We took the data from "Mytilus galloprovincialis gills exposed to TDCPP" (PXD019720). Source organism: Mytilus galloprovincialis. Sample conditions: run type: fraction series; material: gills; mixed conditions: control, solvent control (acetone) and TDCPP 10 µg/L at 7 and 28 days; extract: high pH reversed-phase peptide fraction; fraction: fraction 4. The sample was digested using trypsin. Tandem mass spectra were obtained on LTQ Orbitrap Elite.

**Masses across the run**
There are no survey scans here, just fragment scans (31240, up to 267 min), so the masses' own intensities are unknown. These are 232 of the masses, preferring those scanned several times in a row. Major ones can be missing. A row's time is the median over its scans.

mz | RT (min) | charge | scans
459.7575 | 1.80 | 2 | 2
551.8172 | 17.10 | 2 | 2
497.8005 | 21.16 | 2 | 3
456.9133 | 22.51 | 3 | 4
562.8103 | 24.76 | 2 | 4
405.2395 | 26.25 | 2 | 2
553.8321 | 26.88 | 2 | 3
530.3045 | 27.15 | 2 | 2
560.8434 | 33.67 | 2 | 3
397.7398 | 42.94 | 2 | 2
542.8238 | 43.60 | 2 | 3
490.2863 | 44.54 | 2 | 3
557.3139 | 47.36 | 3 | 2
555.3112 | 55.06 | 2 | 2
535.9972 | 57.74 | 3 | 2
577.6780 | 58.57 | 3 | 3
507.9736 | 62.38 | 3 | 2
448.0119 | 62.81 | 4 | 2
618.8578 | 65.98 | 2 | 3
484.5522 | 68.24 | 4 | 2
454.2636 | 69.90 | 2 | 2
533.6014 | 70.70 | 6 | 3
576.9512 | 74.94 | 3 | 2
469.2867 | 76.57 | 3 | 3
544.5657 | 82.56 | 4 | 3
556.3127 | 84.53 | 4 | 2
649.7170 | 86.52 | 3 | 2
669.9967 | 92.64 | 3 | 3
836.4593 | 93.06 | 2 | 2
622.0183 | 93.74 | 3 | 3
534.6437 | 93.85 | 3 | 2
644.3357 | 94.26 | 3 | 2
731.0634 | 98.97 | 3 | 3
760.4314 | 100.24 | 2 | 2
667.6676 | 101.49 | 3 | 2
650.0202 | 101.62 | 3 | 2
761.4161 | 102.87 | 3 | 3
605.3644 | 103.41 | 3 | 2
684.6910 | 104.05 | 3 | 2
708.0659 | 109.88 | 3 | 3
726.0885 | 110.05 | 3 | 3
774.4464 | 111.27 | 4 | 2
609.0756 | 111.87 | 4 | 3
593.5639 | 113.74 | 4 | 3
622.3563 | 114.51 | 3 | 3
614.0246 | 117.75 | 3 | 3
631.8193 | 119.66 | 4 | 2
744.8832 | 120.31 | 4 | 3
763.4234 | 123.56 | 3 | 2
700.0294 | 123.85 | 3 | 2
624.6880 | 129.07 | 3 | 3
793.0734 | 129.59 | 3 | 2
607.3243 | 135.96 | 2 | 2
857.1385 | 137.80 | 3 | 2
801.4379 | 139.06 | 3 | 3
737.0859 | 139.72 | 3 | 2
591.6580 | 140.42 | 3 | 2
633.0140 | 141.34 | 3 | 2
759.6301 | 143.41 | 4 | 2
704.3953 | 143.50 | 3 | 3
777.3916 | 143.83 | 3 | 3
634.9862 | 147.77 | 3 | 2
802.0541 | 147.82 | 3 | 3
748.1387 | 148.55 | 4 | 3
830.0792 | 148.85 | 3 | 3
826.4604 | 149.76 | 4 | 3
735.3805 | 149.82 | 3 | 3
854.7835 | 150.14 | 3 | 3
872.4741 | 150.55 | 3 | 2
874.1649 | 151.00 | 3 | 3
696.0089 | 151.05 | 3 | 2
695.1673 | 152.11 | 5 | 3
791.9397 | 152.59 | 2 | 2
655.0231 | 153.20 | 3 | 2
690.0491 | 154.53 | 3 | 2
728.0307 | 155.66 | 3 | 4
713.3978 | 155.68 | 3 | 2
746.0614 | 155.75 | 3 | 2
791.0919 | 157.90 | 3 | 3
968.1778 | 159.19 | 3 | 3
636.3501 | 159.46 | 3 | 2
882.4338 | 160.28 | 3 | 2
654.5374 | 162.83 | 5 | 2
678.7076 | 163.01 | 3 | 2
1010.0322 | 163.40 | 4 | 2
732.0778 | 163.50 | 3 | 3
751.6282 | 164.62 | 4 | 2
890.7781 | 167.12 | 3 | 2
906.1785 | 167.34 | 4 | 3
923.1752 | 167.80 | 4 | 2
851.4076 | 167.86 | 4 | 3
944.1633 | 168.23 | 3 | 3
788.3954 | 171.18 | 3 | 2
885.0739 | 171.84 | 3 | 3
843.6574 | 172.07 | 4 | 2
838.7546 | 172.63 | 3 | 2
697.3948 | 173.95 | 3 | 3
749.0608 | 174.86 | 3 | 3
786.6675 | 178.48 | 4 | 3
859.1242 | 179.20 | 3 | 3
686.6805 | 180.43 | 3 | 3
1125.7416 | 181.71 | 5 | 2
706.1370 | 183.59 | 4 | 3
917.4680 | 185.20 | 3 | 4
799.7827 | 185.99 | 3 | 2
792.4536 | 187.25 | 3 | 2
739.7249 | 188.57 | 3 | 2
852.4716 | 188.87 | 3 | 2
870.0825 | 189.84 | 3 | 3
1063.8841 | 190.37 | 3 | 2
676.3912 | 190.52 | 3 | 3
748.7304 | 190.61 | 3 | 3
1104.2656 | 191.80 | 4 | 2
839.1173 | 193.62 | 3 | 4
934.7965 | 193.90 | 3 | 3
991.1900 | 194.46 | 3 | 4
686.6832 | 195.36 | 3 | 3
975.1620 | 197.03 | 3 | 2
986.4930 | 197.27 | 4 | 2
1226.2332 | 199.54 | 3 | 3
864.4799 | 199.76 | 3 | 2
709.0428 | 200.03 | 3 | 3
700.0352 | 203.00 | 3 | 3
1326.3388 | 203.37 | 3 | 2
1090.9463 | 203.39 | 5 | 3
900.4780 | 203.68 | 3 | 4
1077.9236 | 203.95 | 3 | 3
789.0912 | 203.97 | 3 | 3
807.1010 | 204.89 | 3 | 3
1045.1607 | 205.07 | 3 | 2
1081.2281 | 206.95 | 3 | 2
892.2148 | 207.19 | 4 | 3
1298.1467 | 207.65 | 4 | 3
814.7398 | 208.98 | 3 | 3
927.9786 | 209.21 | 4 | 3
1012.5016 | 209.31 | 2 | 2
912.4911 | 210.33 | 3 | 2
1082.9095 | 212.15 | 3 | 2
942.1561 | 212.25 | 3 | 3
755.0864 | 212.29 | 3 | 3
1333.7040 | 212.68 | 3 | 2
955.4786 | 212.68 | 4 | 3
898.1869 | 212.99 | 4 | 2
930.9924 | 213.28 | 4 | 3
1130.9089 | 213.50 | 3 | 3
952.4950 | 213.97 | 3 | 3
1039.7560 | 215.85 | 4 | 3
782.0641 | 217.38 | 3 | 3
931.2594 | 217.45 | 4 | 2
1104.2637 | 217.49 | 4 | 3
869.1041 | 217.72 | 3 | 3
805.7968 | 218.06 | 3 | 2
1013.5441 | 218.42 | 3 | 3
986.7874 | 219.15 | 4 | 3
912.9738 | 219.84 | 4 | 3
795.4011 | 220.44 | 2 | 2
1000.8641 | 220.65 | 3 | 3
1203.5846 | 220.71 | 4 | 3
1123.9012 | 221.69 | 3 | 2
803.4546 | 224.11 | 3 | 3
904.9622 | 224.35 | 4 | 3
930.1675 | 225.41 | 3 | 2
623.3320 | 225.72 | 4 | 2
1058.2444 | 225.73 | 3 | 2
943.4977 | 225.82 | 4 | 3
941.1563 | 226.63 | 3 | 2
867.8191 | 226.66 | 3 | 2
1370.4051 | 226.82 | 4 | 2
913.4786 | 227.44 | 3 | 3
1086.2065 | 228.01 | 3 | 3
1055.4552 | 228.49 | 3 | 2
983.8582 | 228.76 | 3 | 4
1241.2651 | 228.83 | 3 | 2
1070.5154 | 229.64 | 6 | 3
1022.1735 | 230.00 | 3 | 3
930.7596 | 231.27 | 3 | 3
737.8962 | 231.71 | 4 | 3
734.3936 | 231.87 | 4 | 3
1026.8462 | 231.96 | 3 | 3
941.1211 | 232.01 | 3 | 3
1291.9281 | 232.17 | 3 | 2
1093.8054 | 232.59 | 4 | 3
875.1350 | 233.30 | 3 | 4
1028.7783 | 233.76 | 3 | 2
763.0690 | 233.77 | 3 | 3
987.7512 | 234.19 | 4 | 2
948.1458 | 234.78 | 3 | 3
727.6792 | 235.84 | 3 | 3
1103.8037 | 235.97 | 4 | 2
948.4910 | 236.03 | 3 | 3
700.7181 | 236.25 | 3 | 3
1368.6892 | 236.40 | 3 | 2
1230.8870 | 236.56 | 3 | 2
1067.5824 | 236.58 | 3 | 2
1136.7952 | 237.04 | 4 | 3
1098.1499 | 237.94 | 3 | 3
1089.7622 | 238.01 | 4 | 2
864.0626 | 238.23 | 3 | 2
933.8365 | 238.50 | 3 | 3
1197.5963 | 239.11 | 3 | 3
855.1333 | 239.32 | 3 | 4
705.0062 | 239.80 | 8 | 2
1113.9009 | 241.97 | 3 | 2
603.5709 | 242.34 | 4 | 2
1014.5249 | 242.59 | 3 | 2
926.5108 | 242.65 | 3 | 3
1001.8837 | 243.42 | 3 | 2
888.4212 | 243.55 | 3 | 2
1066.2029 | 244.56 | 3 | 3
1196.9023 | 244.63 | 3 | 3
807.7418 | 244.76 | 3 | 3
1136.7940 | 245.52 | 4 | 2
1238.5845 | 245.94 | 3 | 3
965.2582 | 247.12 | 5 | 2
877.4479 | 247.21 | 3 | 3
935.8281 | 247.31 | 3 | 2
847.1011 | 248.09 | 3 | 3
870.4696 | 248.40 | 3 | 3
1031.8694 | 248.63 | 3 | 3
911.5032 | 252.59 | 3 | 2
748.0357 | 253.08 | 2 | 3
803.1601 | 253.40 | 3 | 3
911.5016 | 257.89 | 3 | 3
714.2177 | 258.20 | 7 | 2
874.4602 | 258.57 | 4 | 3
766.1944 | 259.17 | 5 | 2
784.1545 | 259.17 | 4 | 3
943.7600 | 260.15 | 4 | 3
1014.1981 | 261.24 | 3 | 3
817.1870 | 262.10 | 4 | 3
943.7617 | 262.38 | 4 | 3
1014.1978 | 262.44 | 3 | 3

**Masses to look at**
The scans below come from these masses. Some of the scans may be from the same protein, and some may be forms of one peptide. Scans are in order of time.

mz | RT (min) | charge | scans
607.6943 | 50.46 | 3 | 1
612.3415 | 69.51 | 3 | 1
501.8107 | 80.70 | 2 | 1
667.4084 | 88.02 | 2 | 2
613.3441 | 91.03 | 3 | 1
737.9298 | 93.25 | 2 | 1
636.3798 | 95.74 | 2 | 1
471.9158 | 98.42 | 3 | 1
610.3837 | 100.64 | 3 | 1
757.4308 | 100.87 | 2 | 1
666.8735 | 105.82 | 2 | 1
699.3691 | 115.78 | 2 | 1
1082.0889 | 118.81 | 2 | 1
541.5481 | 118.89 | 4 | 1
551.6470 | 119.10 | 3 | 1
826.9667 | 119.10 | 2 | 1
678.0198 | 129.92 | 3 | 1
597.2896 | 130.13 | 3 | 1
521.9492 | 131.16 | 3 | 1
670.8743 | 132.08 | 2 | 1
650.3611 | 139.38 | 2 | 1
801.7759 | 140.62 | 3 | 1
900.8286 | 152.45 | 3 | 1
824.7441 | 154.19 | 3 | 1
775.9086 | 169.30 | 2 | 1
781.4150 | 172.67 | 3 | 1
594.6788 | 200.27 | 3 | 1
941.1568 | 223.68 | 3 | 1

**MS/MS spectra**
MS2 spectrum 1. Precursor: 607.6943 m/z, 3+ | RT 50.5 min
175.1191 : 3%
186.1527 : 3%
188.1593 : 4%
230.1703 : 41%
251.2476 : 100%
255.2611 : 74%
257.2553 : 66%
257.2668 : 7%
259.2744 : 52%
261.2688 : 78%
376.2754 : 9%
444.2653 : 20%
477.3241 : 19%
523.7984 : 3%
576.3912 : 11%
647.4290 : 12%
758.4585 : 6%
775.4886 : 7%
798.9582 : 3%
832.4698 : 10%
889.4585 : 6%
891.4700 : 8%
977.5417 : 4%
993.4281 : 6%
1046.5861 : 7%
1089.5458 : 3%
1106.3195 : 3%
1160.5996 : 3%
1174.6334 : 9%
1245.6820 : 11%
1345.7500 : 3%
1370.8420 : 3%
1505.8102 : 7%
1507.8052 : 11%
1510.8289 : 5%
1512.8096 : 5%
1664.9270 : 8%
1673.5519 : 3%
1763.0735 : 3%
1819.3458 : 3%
Ion assignments:
m/z 230.1703: whole tag
m/z 376.2754: y1
m/z 477.3241: y2
m/z 523.7984: b5²⁺
m/z 576.3912: y3
m/z 647.4290: y4
m/z 758.4585: y5-NH3
m/z 775.4886: y5
m/z 977.5417: y7
m/z 1046.5861: b5
m/z 1174.6334: b6
m/z 1245.6820: b7
Call: (+229.16)-K(+229.16)QESDQAVTK(+229.16) (secure, 99%)
From: CW-type domain-containing protein (MGAL_10B024921, A0A8B6FBD8)

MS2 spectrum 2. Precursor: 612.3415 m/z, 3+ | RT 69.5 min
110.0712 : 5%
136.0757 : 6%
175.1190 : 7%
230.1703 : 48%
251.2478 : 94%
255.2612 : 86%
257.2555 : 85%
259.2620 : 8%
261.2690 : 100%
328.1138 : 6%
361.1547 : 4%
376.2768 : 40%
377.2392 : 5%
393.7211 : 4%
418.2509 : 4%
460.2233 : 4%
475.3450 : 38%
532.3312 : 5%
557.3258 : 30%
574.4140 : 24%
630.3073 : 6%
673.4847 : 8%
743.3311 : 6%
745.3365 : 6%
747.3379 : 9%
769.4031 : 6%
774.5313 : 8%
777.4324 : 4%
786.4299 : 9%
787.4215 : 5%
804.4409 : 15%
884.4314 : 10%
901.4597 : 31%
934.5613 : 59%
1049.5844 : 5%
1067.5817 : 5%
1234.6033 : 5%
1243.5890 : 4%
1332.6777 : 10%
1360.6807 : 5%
Ion assignments:
m/z 230.1703: whole tag
m/z 328.1138: internal PDN(+0.98)
m/z 361.1547: internal C(+57.02)TV
m/z 376.2768: y1
m/z 393.7211: b5²⁺
m/z 418.2509: b2
m/z 460.2233: internal C(+57.02)TVV
m/z 475.3450: y2
m/z 557.3258: b3-NH3
m/z 574.4140: y3
m/z 673.4847: y4
m/z 769.4031: b5-NH3
m/z 774.5313: y5
m/z 786.4299: b5
m/z 884.4314: b6-NH3
m/z 901.4597: b6
m/z 934.5613: y6
m/z 1049.5844: y7
m/z 1243.5890: b9-H2O
m/z 1332.6777: a10
m/z 1360.6807: b10
Call: (+229.16)-STRPDN(+0.98)C(+57.02)TVVVK(+229.16) (secure, 99%)
From: RRM domain-containing protein (MGAL_10B088761, A0A8B6H7K9)

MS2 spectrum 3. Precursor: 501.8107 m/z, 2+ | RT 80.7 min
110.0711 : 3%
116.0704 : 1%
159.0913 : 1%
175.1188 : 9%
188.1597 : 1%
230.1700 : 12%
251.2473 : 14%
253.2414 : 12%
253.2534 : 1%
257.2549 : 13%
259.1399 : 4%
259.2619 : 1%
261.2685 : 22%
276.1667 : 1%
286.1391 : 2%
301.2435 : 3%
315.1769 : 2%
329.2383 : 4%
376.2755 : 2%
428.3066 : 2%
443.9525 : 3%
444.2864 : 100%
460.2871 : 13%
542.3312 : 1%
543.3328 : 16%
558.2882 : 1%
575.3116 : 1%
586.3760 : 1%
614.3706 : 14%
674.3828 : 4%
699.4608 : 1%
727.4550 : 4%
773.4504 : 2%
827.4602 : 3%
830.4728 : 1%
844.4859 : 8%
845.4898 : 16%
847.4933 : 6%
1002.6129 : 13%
Ion assignments:
m/z 175.1188: y1
m/z 230.1700: whole tag
m/z 259.1399: y2-NH3
m/z 276.1667: y2
m/z 286.1391: internal VDA
m/z 301.2435: a1
m/z 329.2383: b1
m/z 428.3066: b2
m/z 460.2871: y4
m/z 543.3328: b3
m/z 558.2882: y5-NH3
m/z 575.3116: y5
m/z 586.3760: a4
m/z 614.3706: b4
m/z 674.3828: y6
m/z 699.4608: a5
m/z 727.4550: b5
m/z 1002.6129: p
Call: (+229.16)-VVDAITR (secure, 99%)
From: Paired box protein 2 (MGAL_10B093878, A0A8B6CCJ0)

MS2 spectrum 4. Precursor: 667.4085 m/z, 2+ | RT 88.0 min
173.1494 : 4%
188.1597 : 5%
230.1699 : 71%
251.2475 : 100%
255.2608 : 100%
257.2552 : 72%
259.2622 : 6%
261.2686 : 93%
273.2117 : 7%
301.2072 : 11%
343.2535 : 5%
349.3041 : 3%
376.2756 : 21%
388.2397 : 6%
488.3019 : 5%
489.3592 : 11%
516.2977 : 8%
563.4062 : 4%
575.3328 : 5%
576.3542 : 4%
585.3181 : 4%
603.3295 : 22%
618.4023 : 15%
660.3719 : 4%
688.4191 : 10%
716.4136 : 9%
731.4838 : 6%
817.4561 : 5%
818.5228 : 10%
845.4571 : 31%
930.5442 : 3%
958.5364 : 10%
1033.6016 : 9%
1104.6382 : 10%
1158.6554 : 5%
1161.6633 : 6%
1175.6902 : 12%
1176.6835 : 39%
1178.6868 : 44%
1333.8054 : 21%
Ion assignments:
m/z 230.1699: whole tag
m/z 273.2117: a1
m/z 301.2072: b1
m/z 376.2756: y1
m/z 388.2397: b2
m/z 488.3019: a3
m/z 489.3592: y2
m/z 516.2977: b3
m/z 575.3328: a4
m/z 585.3181: b4-H2O
m/z 603.3295: b4
m/z 618.4023: y3
m/z 688.4191: a5
m/z 716.4136: b5
m/z 731.4838: y4
m/z 817.4561: a6
m/z 818.5228: y5
m/z 845.4571: b6
m/z 930.5442: a7
m/z 958.5364: b7
m/z 1033.6016: y7
m/z 1333.8054: p
Call: (+229.16)-ASQSIELK(+229.16) (secure, 99%)
From: Adenylate/nucleoside-diphosphate kinase (MGAL_10B006334, A0A8B6FU46)

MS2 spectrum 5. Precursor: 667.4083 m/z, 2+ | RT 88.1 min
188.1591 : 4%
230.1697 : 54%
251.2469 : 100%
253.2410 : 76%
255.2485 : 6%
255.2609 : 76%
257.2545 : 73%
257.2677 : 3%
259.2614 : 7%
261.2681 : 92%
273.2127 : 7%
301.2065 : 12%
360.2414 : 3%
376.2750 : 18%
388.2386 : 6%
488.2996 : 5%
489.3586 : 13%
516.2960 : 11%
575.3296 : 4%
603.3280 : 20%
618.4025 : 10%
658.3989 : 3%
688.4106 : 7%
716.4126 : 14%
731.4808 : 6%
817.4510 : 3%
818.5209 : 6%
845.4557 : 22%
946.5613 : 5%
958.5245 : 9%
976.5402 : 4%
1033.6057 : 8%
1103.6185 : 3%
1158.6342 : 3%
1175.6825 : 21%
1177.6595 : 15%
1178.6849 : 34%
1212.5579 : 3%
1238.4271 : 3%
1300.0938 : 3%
The same precursor as scan 4 and at about the same time. Shared peaks include that scan's b5, b6, y1, y2, y3, y4, y5 and y7.
Ion assignments:
m/z 230.1697: whole tag
m/z 273.2127: a1
m/z 301.2065: b1
m/z 360.2414: a2
m/z 376.2750: y1
m/z 388.2386: b2
m/z 488.2996: a3
m/z 489.3586: y2
m/z 516.2960: b3
m/z 575.3296: a4
m/z 603.3280: b4
m/z 618.4025: y3
m/z 658.3989: p-H2O²⁺
m/z 716.4126: b5
m/z 731.4808: y4
m/z 818.5209: y5
m/z 845.4557: b6
m/z 1033.6057: y7
Call: (+229.16)-ASQSIELK(+229.16) (secure, 99%)
From: Adenylate/nucleoside-diphosphate kinase (MGAL_10B006334, A0A8B6FU46)

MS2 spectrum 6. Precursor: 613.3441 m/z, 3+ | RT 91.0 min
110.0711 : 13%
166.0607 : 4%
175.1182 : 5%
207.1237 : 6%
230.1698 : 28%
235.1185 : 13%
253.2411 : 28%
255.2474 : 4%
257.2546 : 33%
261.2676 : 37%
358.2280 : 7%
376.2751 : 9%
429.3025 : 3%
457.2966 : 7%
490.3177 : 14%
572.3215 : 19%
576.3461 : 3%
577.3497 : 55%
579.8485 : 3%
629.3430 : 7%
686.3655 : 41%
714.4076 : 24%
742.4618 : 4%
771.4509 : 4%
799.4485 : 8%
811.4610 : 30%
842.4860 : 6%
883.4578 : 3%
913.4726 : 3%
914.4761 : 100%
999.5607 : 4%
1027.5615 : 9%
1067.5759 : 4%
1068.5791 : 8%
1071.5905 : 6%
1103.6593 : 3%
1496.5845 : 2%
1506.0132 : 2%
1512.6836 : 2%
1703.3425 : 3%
Ion assignments:
m/z 110.0711: imm(H)
m/z 207.1237: internal PH-CO
m/z 230.1698: whole tag
m/z 235.1185: internal PH
m/z 358.2280: b2
m/z 376.2751: y1
m/z 429.3025: a3
m/z 457.2966: b3
m/z 490.3177: y2
m/z 572.3215: b4
m/z 577.3497: y3
m/z 629.3430: b5
m/z 686.3655: b6
m/z 714.4076: y4
m/z 771.4509: a7
m/z 799.4485: b7
m/z 811.4610: y5
m/z 914.4761: b8
m/z 999.5607: a9
m/z 1027.5615: b9
Call: (+229.16)-GAVDGGLDIPHSNK(+229.16) (secure, 99%)
From: Large ribosomal subunit protein uL18 (MGAL_10B016514, A0A8B6GGN9)

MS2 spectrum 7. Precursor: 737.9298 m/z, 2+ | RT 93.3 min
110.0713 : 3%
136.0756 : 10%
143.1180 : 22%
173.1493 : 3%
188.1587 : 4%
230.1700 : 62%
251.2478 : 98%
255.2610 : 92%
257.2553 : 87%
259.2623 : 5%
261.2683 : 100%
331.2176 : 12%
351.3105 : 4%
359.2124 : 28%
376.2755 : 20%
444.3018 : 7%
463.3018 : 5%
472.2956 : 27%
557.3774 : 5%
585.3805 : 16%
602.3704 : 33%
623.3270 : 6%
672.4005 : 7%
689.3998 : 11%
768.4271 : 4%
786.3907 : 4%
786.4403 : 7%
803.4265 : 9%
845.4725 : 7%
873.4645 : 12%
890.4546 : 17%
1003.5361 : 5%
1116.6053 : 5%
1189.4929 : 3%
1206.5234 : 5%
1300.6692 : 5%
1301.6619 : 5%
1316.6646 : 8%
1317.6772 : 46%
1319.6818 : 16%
Ion assignments:
m/z 230.1700: whole tag
m/z 331.2176: a1
m/z 359.2124: b1
m/z 376.2755: y1
m/z 444.3018: a2
m/z 472.2956: b2
m/z 585.3805: b3
m/z 602.3704: y3
m/z 689.3998: y4
Call: (+229.16)-ELLSNSPEK(+229.16) (secure, 99%)
From: CFAP61 dimerisation domain-containing protein (MGAL_10B078472, A0A8B6FQD9)

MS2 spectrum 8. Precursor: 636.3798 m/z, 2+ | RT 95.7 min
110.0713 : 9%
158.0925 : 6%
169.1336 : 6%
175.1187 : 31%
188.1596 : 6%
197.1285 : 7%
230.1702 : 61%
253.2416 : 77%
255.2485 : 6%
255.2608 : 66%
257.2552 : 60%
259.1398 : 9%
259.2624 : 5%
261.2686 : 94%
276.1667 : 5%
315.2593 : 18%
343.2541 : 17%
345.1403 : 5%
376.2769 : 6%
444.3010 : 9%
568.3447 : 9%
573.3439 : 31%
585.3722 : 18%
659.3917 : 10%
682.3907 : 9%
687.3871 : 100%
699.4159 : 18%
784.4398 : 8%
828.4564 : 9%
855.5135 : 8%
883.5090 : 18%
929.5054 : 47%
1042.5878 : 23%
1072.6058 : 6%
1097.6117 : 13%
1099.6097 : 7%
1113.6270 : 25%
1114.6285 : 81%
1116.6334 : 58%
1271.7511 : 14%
Ion assignments:
m/z 158.0925: y1-NH3
m/z 175.1187: y1
m/z 230.1702: whole tag
m/z 259.1398: y2-NH3
m/z 276.1667: y2
m/z 315.2593: a1
m/z 343.2541: b1
m/z 345.1403: internal TEN
m/z 444.3010: b2
m/z 568.3447: y5-NH3
m/z 573.3439: b3
m/z 585.3722: y5
m/z 659.3917: a4
m/z 682.3907: y6-NH3
m/z 687.3871: b4
m/z 699.4159: y6
m/z 784.4398: b5
m/z 828.4564: y7
m/z 855.5135: a6
m/z 883.5090: b6
m/z 929.5054: y8
m/z 1271.7511: p
Call: (+229.16)-ITENPVLTR (secure, 99%)
From: LEM domain-containing protein (MGAL_10B036253, A0A8B6C2F3)

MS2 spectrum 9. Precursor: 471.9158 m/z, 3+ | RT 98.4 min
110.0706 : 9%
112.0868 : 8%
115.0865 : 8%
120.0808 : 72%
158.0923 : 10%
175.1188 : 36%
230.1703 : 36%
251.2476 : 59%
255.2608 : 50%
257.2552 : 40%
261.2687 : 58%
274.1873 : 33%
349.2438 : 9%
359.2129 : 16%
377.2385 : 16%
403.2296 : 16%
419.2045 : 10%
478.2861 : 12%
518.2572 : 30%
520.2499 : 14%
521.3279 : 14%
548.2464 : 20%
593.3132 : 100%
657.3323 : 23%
Ion assignments:
m/z 112.0868: imm(R-NH3)
m/z 120.0808: imm(F)
m/z 158.0923: y1-NH3
m/z 175.1188: y1
m/z 230.1703: whole tag
m/z 274.1873: y2
m/z 349.2438: a1
m/z 377.2385: b1
m/z 403.2296: y3
m/z 419.2045: internal DFR
m/z 478.2861: b2
m/z 518.2572: y4
m/z 520.2499: internal TDFR
m/z 548.2464: internal FRDE
m/z 593.3132: b3
m/z 657.3323: y5-NH3
Call: (+229.16)-FTDFRDEVR (secure, 99%)
From: CFAP61 dimerisation domain-containing protein (MGAL_10B078472, A0A8B6FQD9)

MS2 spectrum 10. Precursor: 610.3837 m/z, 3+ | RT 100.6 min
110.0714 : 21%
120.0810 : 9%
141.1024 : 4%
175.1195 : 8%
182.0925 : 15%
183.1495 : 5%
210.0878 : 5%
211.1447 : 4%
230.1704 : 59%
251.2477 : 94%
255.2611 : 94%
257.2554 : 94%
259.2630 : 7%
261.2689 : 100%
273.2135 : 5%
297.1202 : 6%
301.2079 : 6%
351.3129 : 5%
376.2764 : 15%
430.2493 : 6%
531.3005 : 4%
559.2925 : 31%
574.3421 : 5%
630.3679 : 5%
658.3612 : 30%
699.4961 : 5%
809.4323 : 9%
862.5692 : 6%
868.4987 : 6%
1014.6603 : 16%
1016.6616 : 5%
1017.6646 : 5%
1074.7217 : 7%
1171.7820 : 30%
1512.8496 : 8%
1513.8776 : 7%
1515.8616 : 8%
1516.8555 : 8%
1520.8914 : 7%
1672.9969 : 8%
Ion assignments:
m/z 230.1704: whole tag
m/z 273.2135: a1
m/z 301.2079: b1
m/z 376.2764: y1
m/z 430.2493: b2
m/z 531.3005: a3
m/z 559.2925: b3
m/z 630.3679: a4
m/z 658.3612: b4
m/z 862.5692: y3
m/z 868.4987: b6
m/z 1074.7217: y5
m/z 1171.7820: y6
Call: (+229.16)-AEEVPLVEK(+229.16)K(+229.16) (secure, 99%)
From: CUB domain-containing protein (MGAL_10B013814, A0A8B6FQ55)

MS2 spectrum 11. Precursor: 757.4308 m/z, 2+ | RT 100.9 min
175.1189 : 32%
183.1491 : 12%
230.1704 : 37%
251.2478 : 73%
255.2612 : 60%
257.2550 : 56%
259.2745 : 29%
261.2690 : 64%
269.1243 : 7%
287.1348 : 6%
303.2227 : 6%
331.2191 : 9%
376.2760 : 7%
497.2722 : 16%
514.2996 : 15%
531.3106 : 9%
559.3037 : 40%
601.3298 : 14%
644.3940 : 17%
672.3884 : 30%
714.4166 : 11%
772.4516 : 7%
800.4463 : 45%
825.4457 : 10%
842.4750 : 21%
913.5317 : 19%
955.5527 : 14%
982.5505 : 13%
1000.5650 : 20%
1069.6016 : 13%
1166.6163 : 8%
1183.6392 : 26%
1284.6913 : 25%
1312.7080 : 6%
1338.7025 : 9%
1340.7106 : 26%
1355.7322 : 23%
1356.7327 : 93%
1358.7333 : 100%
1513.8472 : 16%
Ion assignments:
m/z 175.1189: y1
m/z 230.1704: whole tag
m/z 287.1348: y2-NH3
m/z 303.2227: a1
m/z 331.2191: b1
m/z 497.2722: y4-NH3
m/z 514.2996: y4
m/z 531.3106: a3
m/z 559.3037: b3
m/z 601.3298: y5
m/z 644.3940: a4
m/z 672.3884: b4
m/z 714.4166: y6
m/z 772.4516: a5
m/z 800.4463: b5
m/z 825.4457: y7-NH3
m/z 842.4750: y7
m/z 913.5317: b6
m/z 955.5527: y8
m/z 982.5505: b7-H2O
m/z 1000.5650: b7
m/z 1069.6016: y9
m/z 1166.6163: y10-NH3
m/z 1183.6392: y10
m/z 1513.8472: p
Call: (+229.16)-TNNIQLSPIER (secure, 99%)
From: Ig-like domain-containing protein (MGAL_10B077175, A0A8B6EIJ7)

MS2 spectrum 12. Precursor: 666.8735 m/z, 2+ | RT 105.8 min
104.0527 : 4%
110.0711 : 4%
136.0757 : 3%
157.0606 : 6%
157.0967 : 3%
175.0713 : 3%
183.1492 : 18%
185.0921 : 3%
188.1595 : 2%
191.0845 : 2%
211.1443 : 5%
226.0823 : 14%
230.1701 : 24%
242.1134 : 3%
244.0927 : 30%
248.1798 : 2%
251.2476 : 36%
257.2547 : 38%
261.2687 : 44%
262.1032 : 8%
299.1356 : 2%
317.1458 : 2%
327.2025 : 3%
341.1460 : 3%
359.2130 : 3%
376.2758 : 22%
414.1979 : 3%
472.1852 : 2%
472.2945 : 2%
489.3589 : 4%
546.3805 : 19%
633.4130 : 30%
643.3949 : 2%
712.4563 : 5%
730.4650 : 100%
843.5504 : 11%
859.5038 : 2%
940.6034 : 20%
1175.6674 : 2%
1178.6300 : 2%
Ion assignments:
m/z 104.0527: imm(M)
m/z 157.0606: b2-H2O
m/z 157.0967: internal PS-CO
m/z 175.0713: b2
m/z 183.1492: internal PL-CO
m/z 185.0921: internal PS
m/z 211.1443: internal PL
m/z 230.1701: whole tag
m/z 242.1134: internal PSG
m/z 244.0927: b3-H2O
m/z 262.1032: b3
m/z 376.2758: y1
m/z 472.1852: b5-H2O
m/z 489.3589: y2
m/z 546.3805: y3
m/z 633.4130: y4
m/z 712.4563: y5-H2O
m/z 730.4650: y5
m/z 843.5504: y6
m/z 940.6034: y7
Call: SSSMPLPSGLK(+229.16) (secure, 99%)
From: RRM domain-containing protein (MGAL_10B088761, A0A8B6H7K9)

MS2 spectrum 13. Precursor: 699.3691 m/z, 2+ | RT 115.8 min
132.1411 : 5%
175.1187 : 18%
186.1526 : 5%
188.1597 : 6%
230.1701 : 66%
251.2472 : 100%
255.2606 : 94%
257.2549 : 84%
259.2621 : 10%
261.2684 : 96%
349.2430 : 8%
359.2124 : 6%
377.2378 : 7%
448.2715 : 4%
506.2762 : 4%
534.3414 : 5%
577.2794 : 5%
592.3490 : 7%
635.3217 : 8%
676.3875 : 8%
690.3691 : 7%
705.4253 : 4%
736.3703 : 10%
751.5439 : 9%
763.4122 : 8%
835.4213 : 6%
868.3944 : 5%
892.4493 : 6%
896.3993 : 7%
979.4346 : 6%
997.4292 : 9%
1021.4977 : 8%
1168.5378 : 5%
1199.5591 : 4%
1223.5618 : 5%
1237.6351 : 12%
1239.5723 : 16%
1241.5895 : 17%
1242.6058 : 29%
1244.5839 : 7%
Ion assignments:
m/z 175.1187: y1
m/z 230.1701: whole tag
m/z 349.2430: a1
m/z 377.2378: b1
m/z 506.2762: b2
m/z 635.3217: b3
m/z 736.3703: b4
m/z 763.4122: y6
m/z 892.4493: y7
m/z 896.3993: b5
m/z 979.4346: b6-H2O
m/z 1021.4977: y8
Call: (+229.16)-FEETC(+57.02)TLIR (probable, 90%)
From: Adenylate/nucleoside-diphosphate kinase (MGAL_10B006334, A0A8B6FU46)

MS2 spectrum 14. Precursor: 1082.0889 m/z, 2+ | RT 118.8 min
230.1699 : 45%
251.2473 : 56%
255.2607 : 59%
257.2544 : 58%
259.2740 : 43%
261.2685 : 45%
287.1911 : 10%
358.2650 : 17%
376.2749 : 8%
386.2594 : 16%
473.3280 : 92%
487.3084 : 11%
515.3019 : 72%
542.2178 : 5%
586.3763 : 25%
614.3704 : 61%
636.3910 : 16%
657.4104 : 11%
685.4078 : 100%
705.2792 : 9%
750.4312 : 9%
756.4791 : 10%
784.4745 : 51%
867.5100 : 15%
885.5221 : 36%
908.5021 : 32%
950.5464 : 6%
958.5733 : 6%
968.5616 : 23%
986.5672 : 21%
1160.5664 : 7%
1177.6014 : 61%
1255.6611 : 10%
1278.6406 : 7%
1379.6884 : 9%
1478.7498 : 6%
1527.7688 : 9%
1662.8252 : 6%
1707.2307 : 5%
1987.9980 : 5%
Ion assignments:
m/z 230.1699: whole tag
m/z 287.1911: b1
m/z 358.2650: a2
m/z 376.2749: y1
m/z 386.2594: b2
m/z 473.3280: y2
m/z 487.3084: a3
m/z 515.3019: b3
m/z 542.2178: internal PGDGTN
m/z 586.3763: a4
m/z 614.3704: b4
m/z 636.3910: y3
m/z 657.4104: a5
m/z 685.4078: b5
m/z 750.4312: y4
m/z 756.4791: a6
m/z 784.4745: b6
m/z 867.5100: b7-H2O
m/z 885.5221: b7
m/z 908.5021: y6
m/z 958.5733: a8
m/z 968.5616: b8-H2O
m/z 986.5672: b8
m/z 1160.5664: y9-NH3
m/z 1177.6014: y9
m/z 1255.6611: b11
m/z 1278.6406: y10
m/z 1379.6884: y11
m/z 1527.7688: b14
Call: (+229.16)-GVEVAVTTPGDGTNYPK(+229.16) (secure, 99%)
From: peptidylprolyl isomerase (MGAL_10B090571, A0A8B6EBJ6)

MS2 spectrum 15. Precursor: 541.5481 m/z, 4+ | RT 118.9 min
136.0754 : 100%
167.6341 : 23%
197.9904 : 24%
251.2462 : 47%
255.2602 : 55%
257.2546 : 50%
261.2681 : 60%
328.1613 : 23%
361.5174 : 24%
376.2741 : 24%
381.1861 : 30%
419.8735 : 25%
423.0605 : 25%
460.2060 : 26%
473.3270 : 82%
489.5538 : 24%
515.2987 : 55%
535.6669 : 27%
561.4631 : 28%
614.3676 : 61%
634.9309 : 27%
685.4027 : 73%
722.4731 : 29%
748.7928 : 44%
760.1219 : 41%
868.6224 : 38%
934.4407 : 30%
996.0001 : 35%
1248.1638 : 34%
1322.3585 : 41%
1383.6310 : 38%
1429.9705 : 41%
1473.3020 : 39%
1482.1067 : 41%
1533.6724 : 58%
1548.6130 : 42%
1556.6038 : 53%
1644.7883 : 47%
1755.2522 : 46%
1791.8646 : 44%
Same neutral mass as scan 14, in a different charge state and at about the same time. Recurring here: scan 14's b3, b4, b5, y1 and y2.
Ion assignments:
m/z 136.0754: imm(Y)
m/z 376.2741: y1
m/z 473.3270: y2
m/z 515.2987: b3
m/z 614.3676: b4
m/z 685.4027: b5
Call: (+229.16)-GVEVAVTTPGDGTNYPK(+229.16) (probable, 90%)
From: peptidylprolyl isomerase (MGAL_10B090571, A0A8B6EBJ6)

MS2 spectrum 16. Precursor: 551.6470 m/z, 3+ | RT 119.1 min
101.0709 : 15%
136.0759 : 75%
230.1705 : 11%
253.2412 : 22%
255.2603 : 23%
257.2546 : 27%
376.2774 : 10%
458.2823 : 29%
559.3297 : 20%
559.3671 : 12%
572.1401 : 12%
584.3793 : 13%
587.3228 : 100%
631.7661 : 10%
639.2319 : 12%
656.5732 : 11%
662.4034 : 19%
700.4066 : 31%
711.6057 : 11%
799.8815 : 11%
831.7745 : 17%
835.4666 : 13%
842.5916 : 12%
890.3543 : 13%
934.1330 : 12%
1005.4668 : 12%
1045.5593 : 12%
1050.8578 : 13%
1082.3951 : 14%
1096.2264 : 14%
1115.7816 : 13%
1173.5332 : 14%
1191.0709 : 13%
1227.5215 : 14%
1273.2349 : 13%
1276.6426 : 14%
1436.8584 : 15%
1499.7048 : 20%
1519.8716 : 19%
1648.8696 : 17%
Ion assignments:
m/z 101.0709: imm(Q)
m/z 136.0759: imm(Y)
m/z 230.1705: whole tag
m/z 376.2774: y1
m/z 458.2823: b2
m/z 559.3297: a3
m/z 587.3228: b3
m/z 662.4034: y4
m/z 700.4066: b4
Call: (+229.16)-LDEIYQGQTK(+229.16) (secure, 98%)
From: Large ribosomal subunit protein uL18 (MGAL_10B016514, A0A8B6GGN9)

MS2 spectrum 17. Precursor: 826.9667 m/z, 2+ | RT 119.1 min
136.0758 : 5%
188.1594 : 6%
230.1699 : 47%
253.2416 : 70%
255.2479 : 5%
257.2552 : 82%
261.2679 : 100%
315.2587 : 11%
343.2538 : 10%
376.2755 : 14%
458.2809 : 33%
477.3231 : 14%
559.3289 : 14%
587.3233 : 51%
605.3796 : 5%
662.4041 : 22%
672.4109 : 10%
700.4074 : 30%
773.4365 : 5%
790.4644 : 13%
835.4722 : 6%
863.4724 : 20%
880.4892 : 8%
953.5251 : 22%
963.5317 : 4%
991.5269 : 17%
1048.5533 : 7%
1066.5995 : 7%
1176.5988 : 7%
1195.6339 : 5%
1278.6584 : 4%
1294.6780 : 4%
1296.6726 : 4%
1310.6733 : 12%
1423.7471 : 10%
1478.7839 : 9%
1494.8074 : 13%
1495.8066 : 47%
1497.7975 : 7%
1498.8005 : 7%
Same neutral mass as scan 16, in a different charge state and at about the same time. Recurring here: that scan's b2, b3, b4, y1 and y4.
Ion assignments:
m/z 136.0758: imm(Y)
m/z 230.1699: whole tag
m/z 315.2587: a1
m/z 343.2538: b1
m/z 376.2755: y1
m/z 458.2809: b2
m/z 477.3231: y2
m/z 559.3289: a3
m/z 587.3233: b3
m/z 605.3796: y3
m/z 662.4041: y4
m/z 672.4109: a4
m/z 700.4074: b4
m/z 773.4365: y5-NH3
m/z 790.4644: y5
m/z 835.4722: a5
m/z 863.4724: b5
m/z 953.5251: y6
m/z 963.5317: a6
m/z 991.5269: b6
m/z 1048.5533: b7
m/z 1066.5995: y7
m/z 1176.5988: b8
m/z 1310.6733: y9
Call: (+229.16)-LDEIYQGQTK(+229.16) (secure, 99%)
From: Large ribosomal subunit protein uL18 (MGAL_10B016514, A0A8B6GGN9)

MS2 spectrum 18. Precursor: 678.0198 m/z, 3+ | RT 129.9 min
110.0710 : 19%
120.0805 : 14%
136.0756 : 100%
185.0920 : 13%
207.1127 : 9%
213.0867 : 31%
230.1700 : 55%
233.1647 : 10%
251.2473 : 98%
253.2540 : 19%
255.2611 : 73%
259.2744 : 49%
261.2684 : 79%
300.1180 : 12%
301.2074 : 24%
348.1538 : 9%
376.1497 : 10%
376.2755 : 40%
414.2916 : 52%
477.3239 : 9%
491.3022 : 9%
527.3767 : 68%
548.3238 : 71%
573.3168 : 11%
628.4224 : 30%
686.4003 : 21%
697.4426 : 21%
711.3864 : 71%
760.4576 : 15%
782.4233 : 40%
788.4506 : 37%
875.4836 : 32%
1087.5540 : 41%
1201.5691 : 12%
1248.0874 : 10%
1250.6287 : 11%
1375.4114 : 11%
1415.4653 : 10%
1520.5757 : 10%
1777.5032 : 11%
Ion assignments:
m/z 136.0756: imm(Y)
m/z 185.0920: internal SP
m/z 213.0867: internal PD
m/z 230.1700: whole tag
m/z 300.1180: internal SPD
m/z 301.2074: b1
m/z 376.1497: internal PDY
m/z 376.2755: y1
m/z 414.2916: b2
m/z 491.3022: y2
m/z 527.3767: b3
m/z 548.3238: y3
m/z 628.4224: b4
m/z 711.3864: y4
m/z 760.4576: a5
m/z 782.4233: y5
m/z 788.4506: b5
m/z 875.4836: b6
m/z 1250.6287: b9
Call: (+229.16)-AILTC(+57.02)SPDYAYGDK(+229.16) (secure, 99%)
From: peptidylprolyl isomerase (MGAL_10B090571, A0A8B6EBJ6)

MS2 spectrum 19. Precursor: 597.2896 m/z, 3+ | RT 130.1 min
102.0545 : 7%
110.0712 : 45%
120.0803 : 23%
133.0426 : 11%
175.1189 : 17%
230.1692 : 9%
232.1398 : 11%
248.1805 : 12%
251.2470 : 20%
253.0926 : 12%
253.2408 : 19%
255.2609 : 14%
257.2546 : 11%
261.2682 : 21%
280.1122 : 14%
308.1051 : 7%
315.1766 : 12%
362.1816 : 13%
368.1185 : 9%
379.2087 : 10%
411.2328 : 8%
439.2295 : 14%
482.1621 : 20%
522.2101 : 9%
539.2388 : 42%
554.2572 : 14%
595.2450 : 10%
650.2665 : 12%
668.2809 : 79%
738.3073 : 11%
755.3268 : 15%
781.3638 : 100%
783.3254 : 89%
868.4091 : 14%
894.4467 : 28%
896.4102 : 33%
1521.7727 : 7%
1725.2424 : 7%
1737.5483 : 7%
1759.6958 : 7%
Ion assignments:
m/z 102.0545: imm(E)
m/z 110.0712: imm(H)
m/z 120.0803: imm(F)
m/z 133.0426: imm(C(cam))
m/z 175.1189: y1
m/z 232.1398: y2
m/z 253.0926: internal HD
m/z 280.1122: internal C(+57.02)F-CO
m/z 308.1051: internal C(+57.02)F
m/z 362.1816: y3-NH3
m/z 368.1185: internal HDD
m/z 379.2087: y3
m/z 411.2328: a4
m/z 439.2295: b4
m/z 482.1621: internal HDDN
m/z 522.2101: y4-NH3
m/z 539.2388: y4
m/z 554.2572: b5
m/z 650.2665: y5-H2O
m/z 668.2809: y5
m/z 755.3268: a7
m/z 781.3638: y6
m/z 783.3254: b7
m/z 868.4091: a8
m/z 894.4467: y7
m/z 896.4102: b8
Call: TSIHDDNLLLEC(+57.02)FGR (secure, 99%)
From: EF-hand domain-containing protein (MGAL_10B062388, A0A8B6FT81)

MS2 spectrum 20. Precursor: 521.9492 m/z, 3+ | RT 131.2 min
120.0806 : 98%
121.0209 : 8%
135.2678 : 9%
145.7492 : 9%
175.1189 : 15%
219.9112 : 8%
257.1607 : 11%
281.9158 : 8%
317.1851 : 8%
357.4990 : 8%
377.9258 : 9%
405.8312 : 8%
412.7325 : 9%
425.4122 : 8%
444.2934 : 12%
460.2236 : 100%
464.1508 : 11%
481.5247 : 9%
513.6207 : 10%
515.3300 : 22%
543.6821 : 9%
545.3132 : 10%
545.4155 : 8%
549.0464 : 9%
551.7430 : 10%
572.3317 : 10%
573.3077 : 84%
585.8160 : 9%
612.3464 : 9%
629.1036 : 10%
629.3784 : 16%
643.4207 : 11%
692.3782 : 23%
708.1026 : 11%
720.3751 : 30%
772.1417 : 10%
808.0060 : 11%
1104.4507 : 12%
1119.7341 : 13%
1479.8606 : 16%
Ion assignments:
m/z 120.0806: imm(F)
m/z 175.1189: y1
m/z 257.1607: y2-NH3
m/z 444.2934: y4
m/z 460.2236: b2
m/z 515.3300: y5
m/z 545.3132: a3
m/z 573.3077: b3
m/z 612.3464: y6-NH3
m/z 629.3784: y6
m/z 692.3782: a4
m/z 720.3751: b4
Call: (+229.16)-DDLFNTNAGIVR (secure, 99%)
From: Malate dehydrogenase (MGAL_10B042068, A0A8B6C2Y2)

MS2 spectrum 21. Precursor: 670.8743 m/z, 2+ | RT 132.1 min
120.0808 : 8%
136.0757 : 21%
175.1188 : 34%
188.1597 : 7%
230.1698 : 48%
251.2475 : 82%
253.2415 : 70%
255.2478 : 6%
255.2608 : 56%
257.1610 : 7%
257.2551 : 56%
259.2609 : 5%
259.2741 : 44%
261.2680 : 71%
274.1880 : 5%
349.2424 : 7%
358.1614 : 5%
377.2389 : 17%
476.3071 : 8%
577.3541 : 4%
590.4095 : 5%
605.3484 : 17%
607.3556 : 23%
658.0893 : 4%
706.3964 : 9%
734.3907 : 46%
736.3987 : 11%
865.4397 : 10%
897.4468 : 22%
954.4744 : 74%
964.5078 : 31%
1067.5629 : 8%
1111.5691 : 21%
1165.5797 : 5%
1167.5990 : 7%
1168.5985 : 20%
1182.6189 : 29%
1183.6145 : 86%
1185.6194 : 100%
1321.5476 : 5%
Ion assignments:
m/z 120.0808: imm(F)
m/z 136.0757: imm(Y)
m/z 175.1188: y1
m/z 230.1698: whole tag
m/z 257.1610: y2-NH3
m/z 274.1880: y2
m/z 349.2424: a1
m/z 358.1614: internal VEE
m/z 377.2389: b1
m/z 476.3071: b2
m/z 577.3541: a3
m/z 605.3484: b3
m/z 607.3556: y5
m/z 706.3964: a4
m/z 734.3907: b4
m/z 736.3987: y6
m/z 865.4397: y7
m/z 897.4468: b5
m/z 954.4744: b6
m/z 964.5078: y8
m/z 1067.5629: b7
Call: (+229.16)-FVEEYGLVR (secure, 99%)
From: Adenylate/nucleoside-diphosphate kinase (MGAL_10B006334, A0A8B6FU46)

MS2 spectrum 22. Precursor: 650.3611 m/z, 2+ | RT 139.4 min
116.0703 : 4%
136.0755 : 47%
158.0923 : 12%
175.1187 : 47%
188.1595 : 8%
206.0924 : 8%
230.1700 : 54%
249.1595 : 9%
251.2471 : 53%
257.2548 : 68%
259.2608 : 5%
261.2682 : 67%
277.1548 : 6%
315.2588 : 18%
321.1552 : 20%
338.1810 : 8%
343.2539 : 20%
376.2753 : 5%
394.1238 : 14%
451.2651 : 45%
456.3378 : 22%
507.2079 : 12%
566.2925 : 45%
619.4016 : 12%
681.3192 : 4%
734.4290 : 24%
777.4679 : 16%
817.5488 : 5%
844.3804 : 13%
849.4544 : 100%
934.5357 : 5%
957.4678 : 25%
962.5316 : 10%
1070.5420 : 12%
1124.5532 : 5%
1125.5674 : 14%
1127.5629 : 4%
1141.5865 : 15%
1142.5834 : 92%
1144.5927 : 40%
Ion assignments:
m/z 136.0755: imm(Y)
m/z 158.0923: y1-NH3
m/z 175.1187: y1
m/z 230.1700: whole tag
m/z 249.1595: internal LY-CO
m/z 277.1548: internal LY
m/z 315.2588: a1
m/z 321.1552: y2-NH3
m/z 338.1810: y2
m/z 343.2539: b1
m/z 394.1238: internal YDD
m/z 451.2651: y3
m/z 456.3378: b2
m/z 507.2079: internal LYDD
m/z 566.2925: y4
m/z 619.4016: b3
m/z 681.3192: y5
m/z 734.4290: b4
m/z 844.3804: y6
m/z 849.4544: b5
m/z 957.4678: y7
m/z 962.5316: b6
Call: (+229.16)-LLYDDIYR (secure, 99%)
From: Peptidase metallopeptidase domain-containing protein (MGAL_10B057726, A0A8B6D8S4)

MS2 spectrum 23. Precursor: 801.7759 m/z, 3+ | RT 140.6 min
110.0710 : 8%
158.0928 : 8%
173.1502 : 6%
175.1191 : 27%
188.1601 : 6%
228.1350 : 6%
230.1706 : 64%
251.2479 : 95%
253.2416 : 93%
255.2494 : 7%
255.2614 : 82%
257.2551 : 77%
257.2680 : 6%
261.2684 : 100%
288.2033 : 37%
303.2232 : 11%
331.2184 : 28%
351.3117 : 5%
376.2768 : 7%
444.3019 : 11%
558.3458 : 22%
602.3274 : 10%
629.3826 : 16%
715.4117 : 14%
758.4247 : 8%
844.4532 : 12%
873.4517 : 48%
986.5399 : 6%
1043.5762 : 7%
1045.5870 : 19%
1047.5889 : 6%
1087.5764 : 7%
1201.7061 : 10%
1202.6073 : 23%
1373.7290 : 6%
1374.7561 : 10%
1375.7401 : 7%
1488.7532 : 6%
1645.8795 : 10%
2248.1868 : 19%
Ion assignments:
m/z 158.0928: y1-NH3
m/z 175.1191: y1
m/z 230.1706: whole tag
m/z 288.2033: y2
m/z 303.2232: a1
m/z 331.2184: b1
m/z 444.3019: b2
m/z 558.3458: b3
m/z 602.3274: y5
m/z 629.3826: b4
m/z 715.4117: y6
m/z 758.4247: b5
m/z 844.4532: y7
m/z 873.4517: b6
m/z 986.5399: b7
m/z 1087.5764: b8
m/z 1201.7061: y8
m/z 1202.6073: b9
Call: (+229.16)-TINAEDLTDK(+229.16)ELANELR (secure, 99%)
From: LEM domain-containing protein (MGAL_10B036253, A0A8B6C2F3)

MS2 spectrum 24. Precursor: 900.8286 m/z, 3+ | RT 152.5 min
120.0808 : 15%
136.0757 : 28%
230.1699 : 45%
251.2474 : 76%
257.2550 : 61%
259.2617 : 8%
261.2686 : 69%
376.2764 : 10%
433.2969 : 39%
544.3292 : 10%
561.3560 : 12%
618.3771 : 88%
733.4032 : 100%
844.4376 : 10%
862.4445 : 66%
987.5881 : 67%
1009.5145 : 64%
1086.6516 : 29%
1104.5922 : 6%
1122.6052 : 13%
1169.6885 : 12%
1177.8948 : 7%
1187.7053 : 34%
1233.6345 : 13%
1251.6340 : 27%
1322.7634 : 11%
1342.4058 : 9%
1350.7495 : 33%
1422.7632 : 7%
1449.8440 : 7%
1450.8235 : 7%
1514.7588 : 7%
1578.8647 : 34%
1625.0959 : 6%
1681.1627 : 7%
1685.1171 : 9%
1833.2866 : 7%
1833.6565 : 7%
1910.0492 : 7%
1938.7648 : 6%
Ion assignments:
m/z 120.0808: imm(F)
m/z 136.0757: imm(Y)
m/z 230.1699: whole tag
m/z 376.2764: y1
m/z 433.2969: y2
m/z 544.3292: y3-NH3
m/z 561.3560: y3
m/z 618.3771: y4
m/z 733.4032: y5
m/z 844.4376: y6-H2O
m/z 862.4445: y6
m/z 987.5881: b5
m/z 1009.5145: y7
m/z 1086.6516: b6
m/z 1104.5922: y8-H2O
m/z 1122.6052: y8
m/z 1169.6885: b7-H2O
m/z 1187.7053: b7
m/z 1233.6345: y9-H2O
m/z 1251.6340: y9
m/z 1322.7634: a8
m/z 1350.7495: b8
m/z 1449.8440: b9
m/z 1578.8647: b10
Call: (+229.16)-K(+229.16)EVGDVTYVELFEN(+0.98)GQGK(+229.16) (secure, 99%)
From: RRM domain-containing protein (MGAL_10B088761, A0A8B6H7K9)

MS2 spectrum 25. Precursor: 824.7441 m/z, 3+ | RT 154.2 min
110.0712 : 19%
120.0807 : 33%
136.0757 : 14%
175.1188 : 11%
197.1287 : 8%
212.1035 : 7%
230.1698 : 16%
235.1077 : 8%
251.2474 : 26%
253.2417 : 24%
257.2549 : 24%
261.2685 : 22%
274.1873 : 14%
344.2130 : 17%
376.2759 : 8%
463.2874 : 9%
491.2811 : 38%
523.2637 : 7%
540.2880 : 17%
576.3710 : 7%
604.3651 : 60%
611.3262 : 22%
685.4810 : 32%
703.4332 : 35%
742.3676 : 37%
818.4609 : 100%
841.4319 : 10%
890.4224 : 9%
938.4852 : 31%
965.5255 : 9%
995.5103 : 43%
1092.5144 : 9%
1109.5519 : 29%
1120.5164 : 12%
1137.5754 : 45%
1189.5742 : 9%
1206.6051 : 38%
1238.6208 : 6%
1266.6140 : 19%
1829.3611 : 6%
Ion assignments:
m/z 110.0712: imm(H)
m/z 120.0807: imm(F)
m/z 175.1188: y1
m/z 197.1287: internal PV
m/z 212.1035: internal PN
m/z 230.1698: whole tag
m/z 274.1873: y2
m/z 344.2130: b1
m/z 463.2874: a2
m/z 491.2811: b2
m/z 523.2637: y4-NH3
m/z 540.2880: y4
m/z 576.3710: a3
m/z 604.3651: b3
m/z 611.3262: y5
m/z 703.4332: b4
m/z 742.3676: y6
m/z 818.4609: b5
m/z 841.4319: y7
m/z 938.4852: y8
m/z 965.5255: b6
m/z 995.5103: y9
m/z 1109.5519: y10
m/z 1137.5754: b8
m/z 1189.5742: y11-NH3
m/z 1206.6051: y11
m/z 1238.6208: a9
m/z 1266.6140: b9
Call: (+229.16)-NFLVDFGDEPNGPVMAHEVR (secure, 99%)
From: Selenium-binding protein 1 (MGAL_10B044391, A0A8B6CP85)

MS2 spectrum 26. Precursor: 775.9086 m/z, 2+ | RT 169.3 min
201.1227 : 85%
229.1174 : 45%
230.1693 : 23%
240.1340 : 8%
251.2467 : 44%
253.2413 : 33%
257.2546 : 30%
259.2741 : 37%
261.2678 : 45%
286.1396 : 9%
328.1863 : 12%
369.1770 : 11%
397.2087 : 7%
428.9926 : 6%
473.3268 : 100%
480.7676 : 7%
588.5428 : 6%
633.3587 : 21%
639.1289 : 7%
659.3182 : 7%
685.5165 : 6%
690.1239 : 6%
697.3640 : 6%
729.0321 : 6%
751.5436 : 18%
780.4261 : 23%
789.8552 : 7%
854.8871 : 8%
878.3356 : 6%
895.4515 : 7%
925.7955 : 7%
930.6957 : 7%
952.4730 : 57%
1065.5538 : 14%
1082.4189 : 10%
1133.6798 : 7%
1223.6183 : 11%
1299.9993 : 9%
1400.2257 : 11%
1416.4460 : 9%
Ion assignments:
m/z 201.1227: a2
m/z 229.1174: b2
m/z 230.1693: whole tag
m/z 286.1396: internal IGD
m/z 328.1863: b3
m/z 397.2087: b4-H2O
m/z 473.3268: y2
m/z 633.3587: y3
m/z 780.4261: y4
m/z 895.4515: y5
m/z 952.4730: y6
m/z 1065.5538: y7
m/z 1223.6183: y9
Call: DLVSAIGDFC(+57.02)PK(+229.16) (secure, 99%)
From: Malate dehydrogenase (MGAL_10B042068, A0A8B6C2Y2)

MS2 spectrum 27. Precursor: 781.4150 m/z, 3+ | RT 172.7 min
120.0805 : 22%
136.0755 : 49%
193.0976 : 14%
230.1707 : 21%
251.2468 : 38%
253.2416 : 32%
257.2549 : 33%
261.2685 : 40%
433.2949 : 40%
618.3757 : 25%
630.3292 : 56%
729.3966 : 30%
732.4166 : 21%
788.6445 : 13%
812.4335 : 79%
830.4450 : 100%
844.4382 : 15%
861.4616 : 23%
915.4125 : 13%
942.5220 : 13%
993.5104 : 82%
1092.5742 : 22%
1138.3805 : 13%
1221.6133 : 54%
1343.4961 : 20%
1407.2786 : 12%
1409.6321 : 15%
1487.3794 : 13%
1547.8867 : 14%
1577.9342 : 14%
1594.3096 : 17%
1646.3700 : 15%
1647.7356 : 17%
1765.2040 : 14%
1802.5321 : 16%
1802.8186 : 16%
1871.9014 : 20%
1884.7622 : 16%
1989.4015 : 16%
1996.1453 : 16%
Ion assignments:
m/z 120.0805: imm(F)
m/z 136.0755: imm(Y)
m/z 230.1707: whole tag
m/z 433.2949: y2
m/z 618.3757: y4
m/z 630.3292: b4
m/z 729.3966: b5
m/z 732.4166: y5
m/z 812.4335: b6-H2O
m/z 830.4450: b6
m/z 844.4382: y6-NH3
m/z 861.4616: y6
m/z 993.5104: b7
m/z 1092.5742: b8
m/z 1221.6133: b9
Call: (+229.16)-EVGDVTYVELFENGQGK(+229.16) (secure, 99%)
From: RRM domain-containing protein (MGAL_10B088761, A0A8B6H7K9)

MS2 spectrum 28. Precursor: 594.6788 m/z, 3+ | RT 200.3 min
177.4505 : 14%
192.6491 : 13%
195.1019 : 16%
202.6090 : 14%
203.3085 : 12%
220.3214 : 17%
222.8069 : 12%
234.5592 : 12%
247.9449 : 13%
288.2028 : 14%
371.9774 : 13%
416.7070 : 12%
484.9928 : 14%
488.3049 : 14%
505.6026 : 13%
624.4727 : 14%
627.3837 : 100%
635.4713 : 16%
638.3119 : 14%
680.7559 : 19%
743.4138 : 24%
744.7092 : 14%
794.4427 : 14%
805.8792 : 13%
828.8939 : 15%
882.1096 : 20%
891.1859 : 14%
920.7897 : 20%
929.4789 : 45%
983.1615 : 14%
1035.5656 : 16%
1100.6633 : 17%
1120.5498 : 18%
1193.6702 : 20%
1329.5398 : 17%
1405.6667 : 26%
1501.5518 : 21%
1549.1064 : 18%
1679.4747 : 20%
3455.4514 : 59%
Ion assignments:
m/z 288.2028: y2
m/z 627.3837: y5
m/z 743.4138: b5
m/z 929.4789: b7
m/z 1193.6702: y11-H2O
Call: (+229.16)-IDLGDEGLIPLEIR (probable, 90%)
From: Selenium-binding protein 1 (MGAL_10B044391, A0A8B6CP85)

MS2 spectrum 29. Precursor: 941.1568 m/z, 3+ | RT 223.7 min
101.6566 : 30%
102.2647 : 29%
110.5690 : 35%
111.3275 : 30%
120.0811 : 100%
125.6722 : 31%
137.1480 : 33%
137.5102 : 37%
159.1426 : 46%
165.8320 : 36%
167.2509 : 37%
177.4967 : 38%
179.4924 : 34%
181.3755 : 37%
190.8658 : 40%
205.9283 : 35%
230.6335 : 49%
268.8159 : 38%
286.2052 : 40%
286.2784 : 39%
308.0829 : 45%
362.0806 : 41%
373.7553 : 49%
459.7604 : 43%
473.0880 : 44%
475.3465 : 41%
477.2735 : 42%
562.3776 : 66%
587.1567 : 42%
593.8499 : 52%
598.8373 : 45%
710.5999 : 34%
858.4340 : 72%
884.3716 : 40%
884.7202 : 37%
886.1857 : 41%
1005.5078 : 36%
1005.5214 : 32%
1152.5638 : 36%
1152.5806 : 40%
Ion assignments:
m/z 120.0811: imm(F)
m/z 475.3465: y2
m/z 562.3776: y3
m/z 858.4340: b6
m/z 1005.5078: b7
m/z 1152.5806: b8
Call: (+229.16)-GVEDLDFFIGDEALSATSYSVK(+229.16) (uncertain, 60%)
From: Actin-related protein 3 (MGAL_10B075823, A0A8B6HDJ4), if the peptide is right

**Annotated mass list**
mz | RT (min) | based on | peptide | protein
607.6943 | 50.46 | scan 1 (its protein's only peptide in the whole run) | (+229.16)-K(+229.16)QESDQAVTK(+229.16) | CW-type domain-containing protein (A0A8B6FBD8) (rests on one peptide)
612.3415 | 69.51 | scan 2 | (+229.16)-STRPDN(+0.98)C(+57.02)TVVVK(+229.16) | RRM domain-containing protein (A0A8B6H7K9)
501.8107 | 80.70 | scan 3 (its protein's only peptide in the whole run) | (+229.16)-VVDAITR | Paired box protein 2 (A0A8B6CCJ0) (rests on one peptide)
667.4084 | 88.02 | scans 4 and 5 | (+229.16)-ASQSIELK(+229.16) | Adenylate/nucleoside-diphosphate kinase (A0A8B6FU46)
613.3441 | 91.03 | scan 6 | (+229.16)-GAVDGGLDIPHSNK(+229.16) | Large ribosomal subunit protein uL18 (A0A8B6GGN9)
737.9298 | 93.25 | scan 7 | (+229.16)-ELLSNSPEK(+229.16) | CFAP61 dimerisation domain-containing protein (A0A8B6FQD9)
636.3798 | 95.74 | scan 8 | (+229.16)-ITENPVLTR | LEM domain-containing protein (A0A8B6C2F3)
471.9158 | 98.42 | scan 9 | (+229.16)-FTDFRDEVR | CFAP61 dimerisation domain-containing protein (A0A8B6FQD9)
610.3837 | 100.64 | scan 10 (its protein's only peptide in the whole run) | (+229.16)-AEEVPLVEK(+229.16)K(+229.16) | CUB domain-containing protein (A0A8B6FQ55) (rests on one peptide)
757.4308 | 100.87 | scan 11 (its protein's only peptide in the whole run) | (+229.16)-TNNIQLSPIER | Ig-like domain-containing protein (A0A8B6EIJ7) (rests on one peptide)
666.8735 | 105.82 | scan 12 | SSSMPLPSGLK(+229.16) | RRM domain-containing protein (A0A8B6H7K9)
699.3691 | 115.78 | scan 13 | (+229.16)-FEETC(+57.02)TLIR | Adenylate/nucleoside-diphosphate kinase (A0A8B6FU46)
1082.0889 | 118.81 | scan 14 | (+229.16)-GVEVAVTTPGDGTNYPK(+229.16) | peptidylprolyl isomerase (A0A8B6EBJ6)
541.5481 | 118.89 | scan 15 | (+229.16)-GVEVAVTTPGDGTNYPK(+229.16) | peptidylprolyl isomerase (A0A8B6EBJ6)
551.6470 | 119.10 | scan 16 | (+229.16)-LDEIYQGQTK(+229.16) | Large ribosomal subunit protein uL18 (A0A8B6GGN9)
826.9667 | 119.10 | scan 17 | (+229.16)-LDEIYQGQTK(+229.16) | Large ribosomal subunit protein uL18 (A0A8B6GGN9)
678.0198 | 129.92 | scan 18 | (+229.16)-AILTC(+57.02)SPDYAYGDK(+229.16) | peptidylprolyl isomerase (A0A8B6EBJ6)
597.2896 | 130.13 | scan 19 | TSIHDDNLLLEC(+57.02)FGR | EF-hand domain-containing protein (A0A8B6FT81)
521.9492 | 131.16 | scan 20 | (+229.16)-DDLFNTNAGIVR | Malate dehydrogenase (A0A8B6C2Y2)
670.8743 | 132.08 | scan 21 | (+229.16)-FVEEYGLVR | Adenylate/nucleoside-diphosphate kinase (A0A8B6FU46)
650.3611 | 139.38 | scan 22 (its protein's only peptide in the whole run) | (+229.16)-LLYDDIYR | Peptidase metallopeptidase domain-containing protein (A0A8B6D8S4) (rests on one peptide)
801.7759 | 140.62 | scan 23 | (+229.16)-TINAEDLTDK(+229.16)ELANELR | LEM domain-containing protein (A0A8B6C2F3)
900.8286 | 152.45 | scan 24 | (+229.16)-K(+229.16)EVGDVTYVELFEN(+0.98)GQGK(+229.16) | RRM domain-containing protein (A0A8B6H7K9)
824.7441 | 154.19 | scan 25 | (+229.16)-NFLVDFGDEPNGPVMAHEVR | Selenium-binding protein 1 (A0A8B6CP85)
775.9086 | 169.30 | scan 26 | DLVSAIGDFC(+57.02)PK(+229.16) | Malate dehydrogenase (A0A8B6C2Y2)
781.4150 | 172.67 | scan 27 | (+229.16)-EVGDVTYVELFENGQGK(+229.16) | RRM domain-containing protein (A0A8B6H7K9)
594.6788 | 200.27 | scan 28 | (+229.16)-IDLGDEGLIPLEIR | Selenium-binding protein 1 (A0A8B6CP85)
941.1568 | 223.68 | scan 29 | (+229.16)-GVEDLDFFIGDEALSATSYSVK(+229.16) (uncertain) | Actin-related protein 3 (A0A8B6HDJ4), if the peptide is right

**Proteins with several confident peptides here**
- Scans 2, 12, 24 and 27: 4 peptides of RRM domain-containing protein (MGAL_10B088761, A0A8B6H7K9). These scans cover residues 93-110, 282-292 and 498-509 of its 624 residues.
- Scans 4, 5, 13 and 21: 3 peptides of Adenylate/nucleoside-diphosphate kinase (MGAL_10B006334, A0A8B6FU46). These scans cover residues 892-900, 1177-1184 and 1323-1331 of its 1372 residues.
- Scans 6, 16 and 17: 2 peptides of Large ribosomal subunit protein uL18 (MGAL_10B016514, A0A8B6GGN9). These scans cover residues 115-124 and 165-178 of its 293 residues.
- Scans 7 and 9: 2 peptides of CFAP61 dimerisation domain-containing protein (MGAL_10B078472, A0A8B6FQD9). These scans cover residues 148-165 of its 229 residues.
- Scans 8 and 23: 2 peptides of LEM domain-containing protein (MGAL_10B036253, A0A8B6C2F3). These scans cover residues 101-117 and 204-212 of its 285 residues.
- Scans 14, 15 and 18: 2 peptides of peptidylprolyl isomerase (MGAL_10B090571, A0A8B6EBJ6). These scans cover residues 2-18 and 73-86 of its 210 residues.
- Scans 20 and 26: 2 peptides of Malate dehydrogenase (MGAL_10B042068, A0A8B6C2Y2). These scans cover residues 115-138 of its 341 residues.
- Scans 25 and 28: 2 peptides of Selenium-binding protein 1 (MGAL_10B044391, A0A8B6CP85). These scans cover residues 239-252 and 439-458 of its 479 residues.